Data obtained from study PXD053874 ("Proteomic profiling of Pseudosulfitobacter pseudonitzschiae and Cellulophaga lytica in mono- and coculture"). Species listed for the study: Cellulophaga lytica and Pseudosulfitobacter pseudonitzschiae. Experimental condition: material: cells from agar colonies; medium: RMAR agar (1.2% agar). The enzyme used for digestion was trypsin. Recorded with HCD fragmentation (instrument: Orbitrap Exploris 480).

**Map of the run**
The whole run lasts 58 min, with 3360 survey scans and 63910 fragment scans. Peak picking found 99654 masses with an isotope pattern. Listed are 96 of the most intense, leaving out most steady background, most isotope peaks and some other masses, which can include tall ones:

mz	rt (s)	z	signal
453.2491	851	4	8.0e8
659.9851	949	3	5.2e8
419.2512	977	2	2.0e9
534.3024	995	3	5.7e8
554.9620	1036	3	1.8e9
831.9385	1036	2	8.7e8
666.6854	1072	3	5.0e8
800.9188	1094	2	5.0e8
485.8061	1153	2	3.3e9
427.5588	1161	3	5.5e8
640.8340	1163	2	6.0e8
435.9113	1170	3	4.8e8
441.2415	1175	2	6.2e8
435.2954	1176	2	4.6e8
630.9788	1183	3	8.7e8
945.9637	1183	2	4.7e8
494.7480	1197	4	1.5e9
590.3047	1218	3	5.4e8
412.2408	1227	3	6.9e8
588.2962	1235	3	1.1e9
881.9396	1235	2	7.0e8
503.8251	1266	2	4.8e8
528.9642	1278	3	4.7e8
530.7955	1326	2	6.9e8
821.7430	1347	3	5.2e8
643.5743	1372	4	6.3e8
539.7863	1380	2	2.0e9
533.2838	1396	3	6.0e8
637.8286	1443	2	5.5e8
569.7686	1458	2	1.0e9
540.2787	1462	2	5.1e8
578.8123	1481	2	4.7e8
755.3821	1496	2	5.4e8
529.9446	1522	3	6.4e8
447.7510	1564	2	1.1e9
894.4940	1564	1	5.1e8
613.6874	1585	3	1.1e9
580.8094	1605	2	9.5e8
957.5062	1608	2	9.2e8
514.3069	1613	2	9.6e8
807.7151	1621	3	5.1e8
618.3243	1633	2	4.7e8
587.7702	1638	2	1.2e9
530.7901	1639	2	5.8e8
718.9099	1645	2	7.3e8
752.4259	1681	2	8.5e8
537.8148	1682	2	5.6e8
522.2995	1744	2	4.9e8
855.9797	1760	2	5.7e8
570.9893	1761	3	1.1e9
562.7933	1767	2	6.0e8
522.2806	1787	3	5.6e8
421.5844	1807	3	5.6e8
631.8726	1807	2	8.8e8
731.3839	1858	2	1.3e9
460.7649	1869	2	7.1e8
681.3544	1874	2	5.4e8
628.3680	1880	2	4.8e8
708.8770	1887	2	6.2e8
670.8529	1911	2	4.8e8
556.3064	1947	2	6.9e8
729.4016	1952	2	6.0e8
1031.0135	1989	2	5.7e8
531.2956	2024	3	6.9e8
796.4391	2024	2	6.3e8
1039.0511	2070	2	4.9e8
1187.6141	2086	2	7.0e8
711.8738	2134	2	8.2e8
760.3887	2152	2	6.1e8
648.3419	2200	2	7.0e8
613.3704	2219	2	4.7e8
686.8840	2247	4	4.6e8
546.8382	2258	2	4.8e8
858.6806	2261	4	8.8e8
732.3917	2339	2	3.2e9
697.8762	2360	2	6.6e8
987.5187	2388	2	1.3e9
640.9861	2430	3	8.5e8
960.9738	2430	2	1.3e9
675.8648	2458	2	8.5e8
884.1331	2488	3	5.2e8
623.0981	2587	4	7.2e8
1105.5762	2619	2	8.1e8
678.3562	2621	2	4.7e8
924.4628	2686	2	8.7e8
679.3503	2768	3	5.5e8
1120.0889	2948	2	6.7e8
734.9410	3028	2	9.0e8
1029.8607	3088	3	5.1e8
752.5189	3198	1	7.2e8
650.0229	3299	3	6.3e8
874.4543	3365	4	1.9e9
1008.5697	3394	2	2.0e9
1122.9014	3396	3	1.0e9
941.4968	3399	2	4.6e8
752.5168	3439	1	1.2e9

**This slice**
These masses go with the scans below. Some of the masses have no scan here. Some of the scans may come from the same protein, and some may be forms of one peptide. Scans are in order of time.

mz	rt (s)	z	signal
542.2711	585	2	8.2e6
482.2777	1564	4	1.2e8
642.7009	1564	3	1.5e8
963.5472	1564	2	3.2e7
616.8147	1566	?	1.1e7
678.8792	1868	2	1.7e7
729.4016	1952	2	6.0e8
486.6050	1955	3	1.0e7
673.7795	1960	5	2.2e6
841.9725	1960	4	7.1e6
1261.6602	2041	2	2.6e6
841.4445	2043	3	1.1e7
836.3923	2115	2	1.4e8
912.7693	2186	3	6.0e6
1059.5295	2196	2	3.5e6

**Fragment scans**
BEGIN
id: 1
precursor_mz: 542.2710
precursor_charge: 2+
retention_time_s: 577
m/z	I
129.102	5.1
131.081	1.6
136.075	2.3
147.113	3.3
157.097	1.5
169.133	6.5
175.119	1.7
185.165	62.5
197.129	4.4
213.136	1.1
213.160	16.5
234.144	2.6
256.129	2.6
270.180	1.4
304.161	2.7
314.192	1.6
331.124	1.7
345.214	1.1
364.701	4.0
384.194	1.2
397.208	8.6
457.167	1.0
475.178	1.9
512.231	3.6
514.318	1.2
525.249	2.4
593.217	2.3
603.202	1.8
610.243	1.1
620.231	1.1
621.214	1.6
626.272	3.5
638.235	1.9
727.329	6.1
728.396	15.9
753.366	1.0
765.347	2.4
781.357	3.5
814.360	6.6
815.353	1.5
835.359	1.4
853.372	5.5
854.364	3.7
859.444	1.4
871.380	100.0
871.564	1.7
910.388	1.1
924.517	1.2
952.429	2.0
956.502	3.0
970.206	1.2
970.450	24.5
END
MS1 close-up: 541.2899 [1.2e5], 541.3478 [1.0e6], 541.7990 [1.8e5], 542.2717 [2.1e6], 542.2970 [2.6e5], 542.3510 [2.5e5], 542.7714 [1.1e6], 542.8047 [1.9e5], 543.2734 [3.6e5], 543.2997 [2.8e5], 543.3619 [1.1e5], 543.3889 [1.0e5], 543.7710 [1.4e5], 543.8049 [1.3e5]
Candidate peptides:
1. IVGSTNDYSK | 99%
Labelled peaks: 129.10 y1-H2O, 136.08 imm Y, 147.11 y1, 157.10 int. VG, 185.17 a2, 213.16 b2, 234.14 y2, 270.18 b3, 331.12 int. TND, 397.21 y3, 512.23 y4, 626.27 y5, 727.33 y6, 814.36 y7, 853.37 y8-H2O, 854.36 y8-NH3, 871.38 y8, 952.43 y9-H2O, 970.45 y9

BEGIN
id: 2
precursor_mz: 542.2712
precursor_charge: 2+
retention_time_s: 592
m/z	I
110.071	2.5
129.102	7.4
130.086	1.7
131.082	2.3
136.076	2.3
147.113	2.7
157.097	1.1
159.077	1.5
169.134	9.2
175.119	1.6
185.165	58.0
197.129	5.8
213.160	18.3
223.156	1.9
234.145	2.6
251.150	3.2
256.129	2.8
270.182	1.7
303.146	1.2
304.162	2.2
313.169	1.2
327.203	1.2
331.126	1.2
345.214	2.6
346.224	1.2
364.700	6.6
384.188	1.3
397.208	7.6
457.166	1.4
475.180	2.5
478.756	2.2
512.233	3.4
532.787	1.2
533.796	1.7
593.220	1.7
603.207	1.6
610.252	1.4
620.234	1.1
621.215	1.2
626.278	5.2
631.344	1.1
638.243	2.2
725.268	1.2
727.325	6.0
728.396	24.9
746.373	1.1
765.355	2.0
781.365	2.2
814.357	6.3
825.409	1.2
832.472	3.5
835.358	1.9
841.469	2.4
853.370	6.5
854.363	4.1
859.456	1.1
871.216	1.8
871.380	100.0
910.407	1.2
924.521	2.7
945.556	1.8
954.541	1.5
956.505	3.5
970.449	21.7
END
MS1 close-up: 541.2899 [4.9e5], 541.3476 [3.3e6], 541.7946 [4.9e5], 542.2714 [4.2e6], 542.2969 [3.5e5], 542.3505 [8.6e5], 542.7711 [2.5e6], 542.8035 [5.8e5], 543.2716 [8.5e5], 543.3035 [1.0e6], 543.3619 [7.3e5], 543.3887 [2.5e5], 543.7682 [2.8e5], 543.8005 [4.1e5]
The same precursor as scan 1 and at about the same time. Shared peaks include that scan's y2, y3, y4, y5, y6, y7, y8 and y9.
Candidate peptides:
1. IVGSTNDYSK | 99%
Labelled peaks: 129.10 y1-H2O, 130.09 y1-NH3, 136.08 imm Y, 147.11 y1, 157.10 int. VG, 185.17 a2, 213.16 b2, 234.15 y2, 270.18 b3, 331.13 int. TND, 397.21 y3, 512.23 y4, 626.28 y5, 727.33 y6, 814.36 y7, 853.37 y8-H2O, 871.38 y8, 970.45 y9

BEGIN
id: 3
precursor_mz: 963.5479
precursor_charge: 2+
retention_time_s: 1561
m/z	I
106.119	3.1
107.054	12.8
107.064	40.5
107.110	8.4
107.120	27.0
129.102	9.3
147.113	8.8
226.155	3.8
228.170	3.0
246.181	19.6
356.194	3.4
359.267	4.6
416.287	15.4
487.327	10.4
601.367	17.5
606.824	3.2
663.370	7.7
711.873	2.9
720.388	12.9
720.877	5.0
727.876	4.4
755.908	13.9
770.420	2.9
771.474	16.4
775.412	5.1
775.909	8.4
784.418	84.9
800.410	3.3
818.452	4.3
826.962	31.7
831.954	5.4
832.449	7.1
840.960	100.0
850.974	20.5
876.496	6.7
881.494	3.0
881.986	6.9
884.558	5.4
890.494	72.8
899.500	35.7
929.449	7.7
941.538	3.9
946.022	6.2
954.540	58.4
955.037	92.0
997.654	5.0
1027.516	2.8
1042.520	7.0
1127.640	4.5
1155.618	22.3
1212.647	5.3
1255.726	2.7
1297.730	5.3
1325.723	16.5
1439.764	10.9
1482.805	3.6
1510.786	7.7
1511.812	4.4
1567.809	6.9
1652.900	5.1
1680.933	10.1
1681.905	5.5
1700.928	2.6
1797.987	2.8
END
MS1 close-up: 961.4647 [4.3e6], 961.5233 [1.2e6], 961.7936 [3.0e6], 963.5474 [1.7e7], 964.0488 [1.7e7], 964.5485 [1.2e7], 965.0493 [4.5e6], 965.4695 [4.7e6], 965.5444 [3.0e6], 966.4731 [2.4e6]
Candidate peptides:
1. KPGMTREELIGINAGIVK | 99%
Labelled peaks: 129.10 y1-H2O, 147.11 y1, 226.16 b2, 228.17 y2-H2O, 246.18 y2, 356.19 int. GINA, 359.27 y3, 416.29 y4, 487.33 y5, 601.37 y6, 606.82 b11 2+, 663.37 b12 2+, 711.87 b13-NH3 2+, 720.39 b13 2+, 755.91 b14 2+, 771.47 y8, 775.41 b15-H2O 2+, 775.91 b15-NH3 2+, 784.42 b15 2+, 800.41 b7, 831.95 b16-H2O 2+, 832.45 b16-NH3 2+, 840.96 b16 2+, 850.97 y16 2+, 881.49 b17-H2O 2+, 881.99 b17-NH3 2+, 884.56 y9, 890.49 b17 2+, 899.50 y17 2+, 929.45 b8, 954.54 parent-H2O 2+, 955.04 parent-NH3 2+, 1155.62 b10, 1212.65 b11, 1255.73 y12, 1297.73 a12, 1325.72 b12, 1439.76 b13, 1567.81 b15, 1700.93 y16, 1797.99 y17

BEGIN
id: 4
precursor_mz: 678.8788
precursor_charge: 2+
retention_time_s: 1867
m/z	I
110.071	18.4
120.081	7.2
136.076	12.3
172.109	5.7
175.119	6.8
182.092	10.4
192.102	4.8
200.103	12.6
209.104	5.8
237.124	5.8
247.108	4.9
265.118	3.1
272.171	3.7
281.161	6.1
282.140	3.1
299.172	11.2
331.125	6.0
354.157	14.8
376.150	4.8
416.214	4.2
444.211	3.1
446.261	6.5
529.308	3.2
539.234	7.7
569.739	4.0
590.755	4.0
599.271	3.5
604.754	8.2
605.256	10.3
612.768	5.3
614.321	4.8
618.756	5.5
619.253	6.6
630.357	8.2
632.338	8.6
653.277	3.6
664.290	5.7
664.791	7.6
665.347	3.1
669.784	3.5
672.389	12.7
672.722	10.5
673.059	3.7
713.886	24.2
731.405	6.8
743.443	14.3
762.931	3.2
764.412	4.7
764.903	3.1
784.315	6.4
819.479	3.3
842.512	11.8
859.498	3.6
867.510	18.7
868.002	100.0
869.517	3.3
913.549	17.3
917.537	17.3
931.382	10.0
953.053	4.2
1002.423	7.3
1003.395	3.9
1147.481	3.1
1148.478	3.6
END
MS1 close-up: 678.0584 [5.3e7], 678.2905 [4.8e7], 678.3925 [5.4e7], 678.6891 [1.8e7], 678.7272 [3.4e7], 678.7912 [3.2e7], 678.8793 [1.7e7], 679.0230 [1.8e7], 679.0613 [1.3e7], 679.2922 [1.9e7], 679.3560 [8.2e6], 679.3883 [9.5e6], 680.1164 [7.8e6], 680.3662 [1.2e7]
Candidate peptides:
1. AGSDIAVITSGIPR | 90%
Labelled peaks: 175.12 y1, 272.17 y2, 331.13 b4, 416.21 a5, 444.21 b5, 529.31 y5, 614.32 b7, 630.36 y6, 743.44 y7, 842.51 y8, 913.55 y9

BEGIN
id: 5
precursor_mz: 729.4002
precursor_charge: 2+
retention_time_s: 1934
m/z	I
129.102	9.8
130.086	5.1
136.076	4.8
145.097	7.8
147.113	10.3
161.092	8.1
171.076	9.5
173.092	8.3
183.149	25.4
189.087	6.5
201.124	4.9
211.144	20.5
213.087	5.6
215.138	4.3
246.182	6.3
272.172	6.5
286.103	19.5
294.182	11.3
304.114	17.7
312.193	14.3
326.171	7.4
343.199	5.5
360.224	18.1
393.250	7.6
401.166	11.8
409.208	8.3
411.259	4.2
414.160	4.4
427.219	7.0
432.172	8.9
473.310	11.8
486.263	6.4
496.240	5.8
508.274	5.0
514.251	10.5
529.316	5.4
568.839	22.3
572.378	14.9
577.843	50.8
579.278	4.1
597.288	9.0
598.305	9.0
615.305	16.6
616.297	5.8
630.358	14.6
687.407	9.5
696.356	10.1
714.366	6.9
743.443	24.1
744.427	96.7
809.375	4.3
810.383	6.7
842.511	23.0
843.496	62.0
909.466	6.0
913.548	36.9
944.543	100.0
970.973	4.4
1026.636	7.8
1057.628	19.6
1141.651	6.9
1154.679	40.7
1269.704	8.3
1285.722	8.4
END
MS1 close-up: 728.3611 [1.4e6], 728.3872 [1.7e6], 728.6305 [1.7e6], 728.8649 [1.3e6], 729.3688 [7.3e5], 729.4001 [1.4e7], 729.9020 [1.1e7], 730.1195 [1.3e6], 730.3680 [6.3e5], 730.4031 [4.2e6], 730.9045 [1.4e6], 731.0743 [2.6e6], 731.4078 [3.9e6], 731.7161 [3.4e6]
Against scan 4, the neutral mass is about 101.04 Da heavier. Shared peaks include that scan's y2, y5, y6, y7, y8 and y9. Moved by the same mass: that scan's b4 to 432.17 (b5 here).
Candidate peptides:
1. TAGSDIAVITSGIPR | 99%
Labelled peaks: 145.10 a2, 173.09 b2, 272.17 y2, 414.16 b5-H2O, 432.17 b5, 529.32 y5, 616.30 b7, 630.36 y6, 743.44 y7, 842.51 y8, 913.55 y9, 1026.64 y10, 1141.65 y11, 1285.72 y13

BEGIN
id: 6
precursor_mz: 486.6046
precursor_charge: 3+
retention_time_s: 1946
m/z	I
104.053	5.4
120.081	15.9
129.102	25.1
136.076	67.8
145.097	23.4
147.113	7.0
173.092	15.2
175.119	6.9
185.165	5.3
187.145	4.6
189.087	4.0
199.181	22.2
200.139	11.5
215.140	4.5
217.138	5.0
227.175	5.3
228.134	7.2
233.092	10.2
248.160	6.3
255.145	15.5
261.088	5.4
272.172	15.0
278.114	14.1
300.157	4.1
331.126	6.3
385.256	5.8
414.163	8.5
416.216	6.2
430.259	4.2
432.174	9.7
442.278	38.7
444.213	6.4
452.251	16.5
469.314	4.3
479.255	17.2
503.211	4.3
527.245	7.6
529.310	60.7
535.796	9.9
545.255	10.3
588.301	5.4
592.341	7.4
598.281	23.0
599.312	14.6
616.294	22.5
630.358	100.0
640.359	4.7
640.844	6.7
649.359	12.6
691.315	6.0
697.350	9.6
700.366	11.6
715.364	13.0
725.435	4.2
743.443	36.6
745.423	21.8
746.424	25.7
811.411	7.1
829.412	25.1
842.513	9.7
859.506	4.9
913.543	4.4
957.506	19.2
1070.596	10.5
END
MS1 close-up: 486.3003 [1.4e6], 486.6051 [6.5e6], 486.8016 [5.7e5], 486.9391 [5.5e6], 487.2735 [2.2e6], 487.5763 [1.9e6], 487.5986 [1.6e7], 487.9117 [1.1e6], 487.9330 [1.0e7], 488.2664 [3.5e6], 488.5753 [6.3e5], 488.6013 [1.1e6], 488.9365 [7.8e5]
The same neutral mass as scan 5, in a different charge state and at about the same time. Recurring here: scan 5's b5, b7, y2, y5, y6, y7, y8 and y9.
Candidate peptides:
1. TAGSDIAVITSGIPR | 99%
Labelled peaks: 145.10 a2, 173.09 b2, 175.12 y1, 187.15 int. IT-CO, 189.09 int. TS, 215.14 int. IT, 255.15 y2-NH3, 272.17 y2, 300.16 int. DIA, 331.13 int. AGSD, 385.26 y3, 414.16 b5-H2O, 432.17 b5, 442.28 y4, 527.25 b6-H2O, 529.31 y5, 545.26 b6, 588.30 a7, 598.28 b7-H2O, 616.29 b7, 630.36 y6, 697.35 b8-H2O, 715.36 b8, 725.44 y7-H2O, 743.44 y7, 842.51 y8, 913.54 y9
Likely interfering peptide: YNIIKETFGFTK (3+, m/z 487.60): 147.11 y1, 248.16 y2, 278.11 b2, 452.25 y4, 700.37 y6, 829.41 y7, 957.51 y8, 1070.60 y9

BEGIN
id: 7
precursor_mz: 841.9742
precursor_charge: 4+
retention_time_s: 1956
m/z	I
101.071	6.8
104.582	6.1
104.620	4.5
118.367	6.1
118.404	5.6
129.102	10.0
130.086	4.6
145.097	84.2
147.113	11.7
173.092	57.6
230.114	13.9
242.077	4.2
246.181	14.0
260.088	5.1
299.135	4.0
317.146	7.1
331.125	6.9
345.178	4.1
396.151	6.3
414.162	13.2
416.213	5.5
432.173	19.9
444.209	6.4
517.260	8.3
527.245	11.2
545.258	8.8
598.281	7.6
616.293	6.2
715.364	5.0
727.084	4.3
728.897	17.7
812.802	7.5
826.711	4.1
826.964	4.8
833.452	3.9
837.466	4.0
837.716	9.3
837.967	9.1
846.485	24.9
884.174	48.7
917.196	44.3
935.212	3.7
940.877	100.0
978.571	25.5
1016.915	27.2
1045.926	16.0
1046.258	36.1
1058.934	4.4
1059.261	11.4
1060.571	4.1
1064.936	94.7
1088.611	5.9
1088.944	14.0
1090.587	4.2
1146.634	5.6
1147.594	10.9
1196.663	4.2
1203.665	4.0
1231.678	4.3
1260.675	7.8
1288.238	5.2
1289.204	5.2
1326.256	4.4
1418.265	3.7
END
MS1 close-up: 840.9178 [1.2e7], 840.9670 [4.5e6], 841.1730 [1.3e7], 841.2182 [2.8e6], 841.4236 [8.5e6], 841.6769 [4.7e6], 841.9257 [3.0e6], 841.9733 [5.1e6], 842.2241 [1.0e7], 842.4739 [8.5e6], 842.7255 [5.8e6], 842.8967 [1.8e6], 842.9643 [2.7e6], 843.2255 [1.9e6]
Compared with scan 6, this peptide measures about 1907.08 Da heavier. Recurring here: that scan's b2, b5, b6, b7 and b8.
Candidate peptides:
1. TAGSDIAVITSGIPRKPGMTREELIGINAGIVK | 90%
Labelled peaks: 129.10 y1-H2O, 130.09 y1-NH3, 145.10 a2, 147.11 y1, 173.09 b2, 230.11 b3, 242.08 int. GSD-H2O, 246.18 y2, 260.09 int. GSD, 299.14 b4-H2O, 317.15 b4, 331.13 int. AGSD, 414.16 b5-H2O, 432.17 b5, 517.26 a6, 527.25 b6-H2O, 545.26 b6, 598.28 b7-H2O, 616.29 b7, 715.36 b8, 727.08 y20 3+, 812.80 y23 3+, 837.47 parent-H2O 4+, 837.72 parent-NH3 4+, 837.97 parent-NH3 4+ isotope, 846.49 y24 3+, 884.17 y25 3+, 917.20 y26 3+, 940.88 y27 3+, 978.57 y28 3+, 1016.92 y29 3+, 1045.93 y30 3+, 1046.26 y30 3+ isotope, 1064.94 y31 3+, 1088.61 y32 3+, 1088.94 y32 3+ isotope

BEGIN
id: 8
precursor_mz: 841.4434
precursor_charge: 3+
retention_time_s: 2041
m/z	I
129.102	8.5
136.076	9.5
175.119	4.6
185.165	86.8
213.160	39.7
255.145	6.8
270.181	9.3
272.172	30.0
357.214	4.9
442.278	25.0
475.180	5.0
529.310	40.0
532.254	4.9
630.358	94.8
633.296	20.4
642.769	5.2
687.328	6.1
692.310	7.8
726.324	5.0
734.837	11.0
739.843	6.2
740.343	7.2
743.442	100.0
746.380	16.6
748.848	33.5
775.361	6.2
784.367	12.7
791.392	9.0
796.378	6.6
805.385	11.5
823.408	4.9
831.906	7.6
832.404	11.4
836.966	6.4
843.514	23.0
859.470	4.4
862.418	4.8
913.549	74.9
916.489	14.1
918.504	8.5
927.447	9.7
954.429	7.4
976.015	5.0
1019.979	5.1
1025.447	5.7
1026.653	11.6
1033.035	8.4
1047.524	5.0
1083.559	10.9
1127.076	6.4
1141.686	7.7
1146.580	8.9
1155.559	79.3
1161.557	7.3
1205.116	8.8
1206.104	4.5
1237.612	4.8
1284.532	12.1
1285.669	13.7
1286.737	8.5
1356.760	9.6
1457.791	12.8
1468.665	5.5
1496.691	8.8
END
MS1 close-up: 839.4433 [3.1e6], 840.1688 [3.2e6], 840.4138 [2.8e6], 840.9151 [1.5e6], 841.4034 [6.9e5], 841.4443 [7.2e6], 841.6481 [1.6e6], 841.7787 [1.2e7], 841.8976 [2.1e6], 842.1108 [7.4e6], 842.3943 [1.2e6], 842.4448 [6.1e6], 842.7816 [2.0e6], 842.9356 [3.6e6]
Relative to scan 6, this peptide measures about 1064.52 Da heavier. Recurring here: scan 6's y1, y2, y4, y5, y6, y7 and y9. Moved by the same mass: scan 6's b2 to 1237.61 (b12 here), b5 to 1496.69 (b15 here).
Candidate peptides:
1. IVGSTNDYSKTAGSDIAVITSGIPR | 99%
Labelled peaks: 136.08 imm Y, 175.12 y1, 185.17 a2, 213.16 b2, 255.15 y2-NH3, 270.18 b3, 272.17 y2, 357.21 b4, 442.28 y4, 529.31 y5, 630.36 y6, 687.33 b7, 739.84 b15-H2O 2+, 740.34 b15-H2O 2+ isotope, 743.44 y7, 748.85 b15 2+, 796.38 b16-H2O 2+, 805.39 b16 2+, 831.91 b17-H2O 2+, 832.40 b17-H2O 2+ isotope, 836.97 y17 2+, 913.55 y9, 918.50 y18 2+, 976.02 y19 2+, 1033.04 y20 2+, 1083.56 y21 2+, 1127.08 y22 2+, 1146.58 y23-H2O 2+, 1205.12 y24 2+, 1237.61 b12, 1356.76 y14, 1457.79 y15, 1496.69 b15
Likely interfering peptide: EKHEMIAEANGQVDGIMANYNMGLITNNER (4+, m/z 841.40): 633.30 y5, 746.38 y6, 859.47 y7, 916.49 y8, 1047.52 y9

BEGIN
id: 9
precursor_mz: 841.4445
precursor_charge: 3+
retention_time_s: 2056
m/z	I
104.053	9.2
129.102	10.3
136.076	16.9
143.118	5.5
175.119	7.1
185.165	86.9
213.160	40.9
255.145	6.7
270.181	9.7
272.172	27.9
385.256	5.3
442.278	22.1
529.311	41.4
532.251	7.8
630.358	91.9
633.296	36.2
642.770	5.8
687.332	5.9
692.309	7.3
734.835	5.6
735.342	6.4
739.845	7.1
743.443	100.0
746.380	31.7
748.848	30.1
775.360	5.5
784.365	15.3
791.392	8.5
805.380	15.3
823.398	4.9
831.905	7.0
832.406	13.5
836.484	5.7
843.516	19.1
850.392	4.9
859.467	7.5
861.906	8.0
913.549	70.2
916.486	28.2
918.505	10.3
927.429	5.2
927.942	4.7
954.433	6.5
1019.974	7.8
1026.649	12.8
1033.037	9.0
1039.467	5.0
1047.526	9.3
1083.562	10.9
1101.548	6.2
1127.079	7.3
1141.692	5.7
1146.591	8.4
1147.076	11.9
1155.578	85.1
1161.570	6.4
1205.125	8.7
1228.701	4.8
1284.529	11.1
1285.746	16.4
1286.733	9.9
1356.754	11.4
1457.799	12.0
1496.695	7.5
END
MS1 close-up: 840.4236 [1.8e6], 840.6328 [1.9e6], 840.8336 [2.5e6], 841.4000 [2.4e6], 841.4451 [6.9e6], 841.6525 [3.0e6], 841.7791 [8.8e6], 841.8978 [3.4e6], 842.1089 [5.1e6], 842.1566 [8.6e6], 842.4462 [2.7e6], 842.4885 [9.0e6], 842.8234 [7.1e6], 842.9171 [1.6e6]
Same precursor as scan 8 and at about the same time. Recurring here: scan 8's y9, y14, y15, y18 2+, y20 2+, y21 2+, y22 2+ and y24 2+.
Candidate peptides:
1. IVGSTNDYSKTAGSDIAVITSGIPR | 99%
Labelled peaks: 136.08 imm Y, 175.12 y1, 185.17 a2, 213.16 b2, 255.15 y2-NH3, 270.18 b3, 272.17 y2, 385.26 y3, 442.28 y4, 529.31 y5, 630.36 y6, 687.33 b7, 739.85 b15-H2O 2+, 743.44 y7, 748.85 b15 2+, 805.38 b16 2+, 831.91 b17-H2O 2+, 832.41 b17-NH3 2+, 850.39 b8, 913.55 y9, 918.51 y18 2+, 1033.04 y20 2+, 1047.53 b10-H2O, 1083.56 y21 2+, 1127.08 y22 2+, 1146.59 y23-H2O 2+, 1147.08 y23-NH3 2+, 1155.58 y23 2+, 1205.13 y24 2+, 1228.70 y12, 1356.75 y14, 1457.80 y15, 1496.70 b15
Likely interfering peptide: EKHEMIAEANGQVDGIMANYNMGLITNNER (4+, m/z 841.40): 532.25 y4, 633.30 y5, 746.38 y6, 859.47 y7, 916.49 y8, 1161.57 y10

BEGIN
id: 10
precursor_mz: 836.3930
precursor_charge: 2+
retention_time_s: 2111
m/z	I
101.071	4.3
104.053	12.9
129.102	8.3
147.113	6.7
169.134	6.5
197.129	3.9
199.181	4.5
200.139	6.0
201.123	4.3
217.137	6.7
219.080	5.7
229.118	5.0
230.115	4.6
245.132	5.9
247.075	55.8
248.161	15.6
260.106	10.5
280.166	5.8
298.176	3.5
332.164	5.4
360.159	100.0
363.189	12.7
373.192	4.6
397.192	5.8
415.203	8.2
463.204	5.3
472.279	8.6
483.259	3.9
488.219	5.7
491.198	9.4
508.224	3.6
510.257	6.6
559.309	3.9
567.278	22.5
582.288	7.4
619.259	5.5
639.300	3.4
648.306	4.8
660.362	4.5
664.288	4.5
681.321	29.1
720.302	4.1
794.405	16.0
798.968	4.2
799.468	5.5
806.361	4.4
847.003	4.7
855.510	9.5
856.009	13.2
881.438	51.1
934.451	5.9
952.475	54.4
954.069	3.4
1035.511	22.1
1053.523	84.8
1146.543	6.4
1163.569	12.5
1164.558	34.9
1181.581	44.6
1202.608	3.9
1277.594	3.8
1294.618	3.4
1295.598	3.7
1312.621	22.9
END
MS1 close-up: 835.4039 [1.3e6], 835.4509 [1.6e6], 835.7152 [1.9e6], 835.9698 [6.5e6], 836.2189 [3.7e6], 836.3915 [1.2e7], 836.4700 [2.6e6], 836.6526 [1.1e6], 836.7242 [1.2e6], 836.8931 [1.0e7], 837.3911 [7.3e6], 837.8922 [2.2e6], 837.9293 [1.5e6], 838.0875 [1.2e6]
Candidate peptides:
1. MDLMQTASLNGFDTK | 99%
Labelled peaks: 101.07 imm Q, 104.05 imm M, 129.10 y1-H2O, 147.11 y1, 201.12 int. SL, 217.14 int. LM-CO, 219.08 a2, 229.12 int. DL, 230.12 int. QT, 245.13 int. LM, 247.08 b2, 248.16 y2, 260.11 int. MQ, 332.16 a3, 360.16 b3, 363.19 y3, 373.19 int. LMQ, 463.20 a4, 488.22 int. DLMQ, 491.20 b4, 510.26 y4, 567.28 y5, 582.29 y11-H2O 2+, 619.26 b5, 648.31 y12-NH3 2+, 681.32 y6, 720.30 b6, 794.41 y7, 881.44 y8, 952.48 y9, 1035.51 y10-H2O, 1053.52 y10, 1163.57 y11-H2O, 1164.56 y11-NH3, 1181.58 y11, 1294.62 y12-H2O, 1295.60 y12-NH3, 1312.62 y12

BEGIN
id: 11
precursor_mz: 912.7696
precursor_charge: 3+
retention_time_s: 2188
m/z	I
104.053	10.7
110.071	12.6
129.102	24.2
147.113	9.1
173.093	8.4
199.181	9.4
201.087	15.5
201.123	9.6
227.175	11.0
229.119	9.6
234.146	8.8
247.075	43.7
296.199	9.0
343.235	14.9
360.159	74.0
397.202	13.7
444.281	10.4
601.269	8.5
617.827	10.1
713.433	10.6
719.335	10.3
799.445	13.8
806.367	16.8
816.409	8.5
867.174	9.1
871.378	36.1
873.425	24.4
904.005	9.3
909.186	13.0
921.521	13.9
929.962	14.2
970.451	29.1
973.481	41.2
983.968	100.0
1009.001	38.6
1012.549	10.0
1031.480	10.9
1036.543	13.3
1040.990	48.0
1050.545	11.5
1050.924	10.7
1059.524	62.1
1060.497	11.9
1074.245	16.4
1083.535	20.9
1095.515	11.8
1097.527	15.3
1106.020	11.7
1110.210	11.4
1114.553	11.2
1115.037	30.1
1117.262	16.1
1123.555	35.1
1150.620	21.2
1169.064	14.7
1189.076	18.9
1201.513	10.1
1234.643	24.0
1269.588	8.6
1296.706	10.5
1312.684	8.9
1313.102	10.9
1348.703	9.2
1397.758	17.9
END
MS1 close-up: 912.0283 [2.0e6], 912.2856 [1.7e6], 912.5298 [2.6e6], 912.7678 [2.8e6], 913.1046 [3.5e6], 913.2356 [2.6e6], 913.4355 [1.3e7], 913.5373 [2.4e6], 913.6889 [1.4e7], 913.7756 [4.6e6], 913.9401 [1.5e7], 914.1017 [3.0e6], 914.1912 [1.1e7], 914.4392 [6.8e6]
Relative to scan 10, this peptide measures about 1064.52 Da heavier. Recurring here: that scan's b2, b3 and y1. Moved by the same mass: that scan's y2 to 1312.68 (y12 here).
Candidate peptides:
1. MDLMQTASLNGFDTKIVGSTNDYSK | 99%
Labelled peaks: 104.05 imm M, 129.10 y1-H2O, 147.11 y1, 173.09 int. TA, 201.12 int. SL, 229.12 int. DL, 234.15 y2, 247.08 b2, 343.24 int. TKI, 360.16 b3, 816.41 y15 2+, 871.38 y8, 873.43 y16 2+, 929.96 y17 2+, 970.45 y9, 973.48 y18 2+, 1009.00 y19 2+, 1059.52 y20 2+, 1083.54 y10, 1114.55 y21-H2O 2+, 1115.04 y21-NH3 2+, 1123.56 y21 2+, 1189.08 y22 2+, 1312.68 y12

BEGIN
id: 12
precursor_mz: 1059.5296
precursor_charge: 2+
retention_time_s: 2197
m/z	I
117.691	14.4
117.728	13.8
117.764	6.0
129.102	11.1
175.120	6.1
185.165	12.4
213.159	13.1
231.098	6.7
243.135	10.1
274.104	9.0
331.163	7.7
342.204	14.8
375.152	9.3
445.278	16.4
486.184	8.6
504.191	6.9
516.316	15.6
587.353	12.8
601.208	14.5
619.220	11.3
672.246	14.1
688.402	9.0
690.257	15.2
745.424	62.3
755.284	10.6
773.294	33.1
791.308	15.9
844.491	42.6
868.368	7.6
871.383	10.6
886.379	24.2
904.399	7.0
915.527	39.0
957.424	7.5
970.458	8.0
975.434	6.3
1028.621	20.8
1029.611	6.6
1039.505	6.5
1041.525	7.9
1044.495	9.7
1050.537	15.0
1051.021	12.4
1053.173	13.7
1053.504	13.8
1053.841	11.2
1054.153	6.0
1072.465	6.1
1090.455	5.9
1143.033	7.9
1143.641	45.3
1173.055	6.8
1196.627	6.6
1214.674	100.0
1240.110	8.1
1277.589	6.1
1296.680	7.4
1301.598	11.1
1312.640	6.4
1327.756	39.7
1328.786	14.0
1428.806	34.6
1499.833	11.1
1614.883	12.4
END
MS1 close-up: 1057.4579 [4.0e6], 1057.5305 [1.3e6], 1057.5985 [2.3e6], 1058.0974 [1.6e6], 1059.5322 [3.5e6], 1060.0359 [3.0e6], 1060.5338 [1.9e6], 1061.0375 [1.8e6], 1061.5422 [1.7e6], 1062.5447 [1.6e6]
Candidate peptides:
1. TASLNGFDTKIVGSTNDYSK | 60%
2. GGRM(ox)AENRPSKVTGTQQQR selected as M+1 | 5%
Labelled peaks under the best match: 129.10 y1-H2O, 871.38 y8, 970.46 y9, 1051.02 parent-NH3 2+

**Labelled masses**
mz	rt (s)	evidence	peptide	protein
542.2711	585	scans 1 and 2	IVGSTNDYSK	mdh
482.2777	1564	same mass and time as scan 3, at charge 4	KPGMTREELIGINAGIVK	mdh
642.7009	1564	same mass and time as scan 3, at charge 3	KPGMTREELIGINAGIVK	mdh
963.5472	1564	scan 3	KPGMTREELIGINAGIVK	mdh
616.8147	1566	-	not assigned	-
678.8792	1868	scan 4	AGSDIAVITSGIPR	mdh
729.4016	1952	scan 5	TAGSDIAVITSGIPR	mdh
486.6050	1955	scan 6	TAGSDIAVITSGIPR	mdh
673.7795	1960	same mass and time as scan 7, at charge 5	TAGSDIAVITSGIPRKPGMTREELIGINAGIVK	mdh
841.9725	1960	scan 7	TAGSDIAVITSGIPRKPGMTREELIGINAGIVK	mdh
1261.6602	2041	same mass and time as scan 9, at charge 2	IVGSTNDYSKTAGSDIAVITSGIPR	mdh
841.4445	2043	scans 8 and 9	IVGSTNDYSKTAGSDIAVITSGIPR	mdh
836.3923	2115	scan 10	MDLMQTASLNGFDTK	mdh
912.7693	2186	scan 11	MDLMQTASLNGFDTKIVGSTNDYSK	mdh
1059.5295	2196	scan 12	TASLNGFDTKIVGSTNDYSK (uncertain)	mdh, if the peptide is right

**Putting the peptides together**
- Scans 1, 2, 3, 4, 5, 6, 7, 8, 9, 10 and 11: 8 peptides of Malate dehydrogenase (mdh, F0RGC3). These scans cover residues 43-100 of its 308 residues. Scan 12 may belong here too.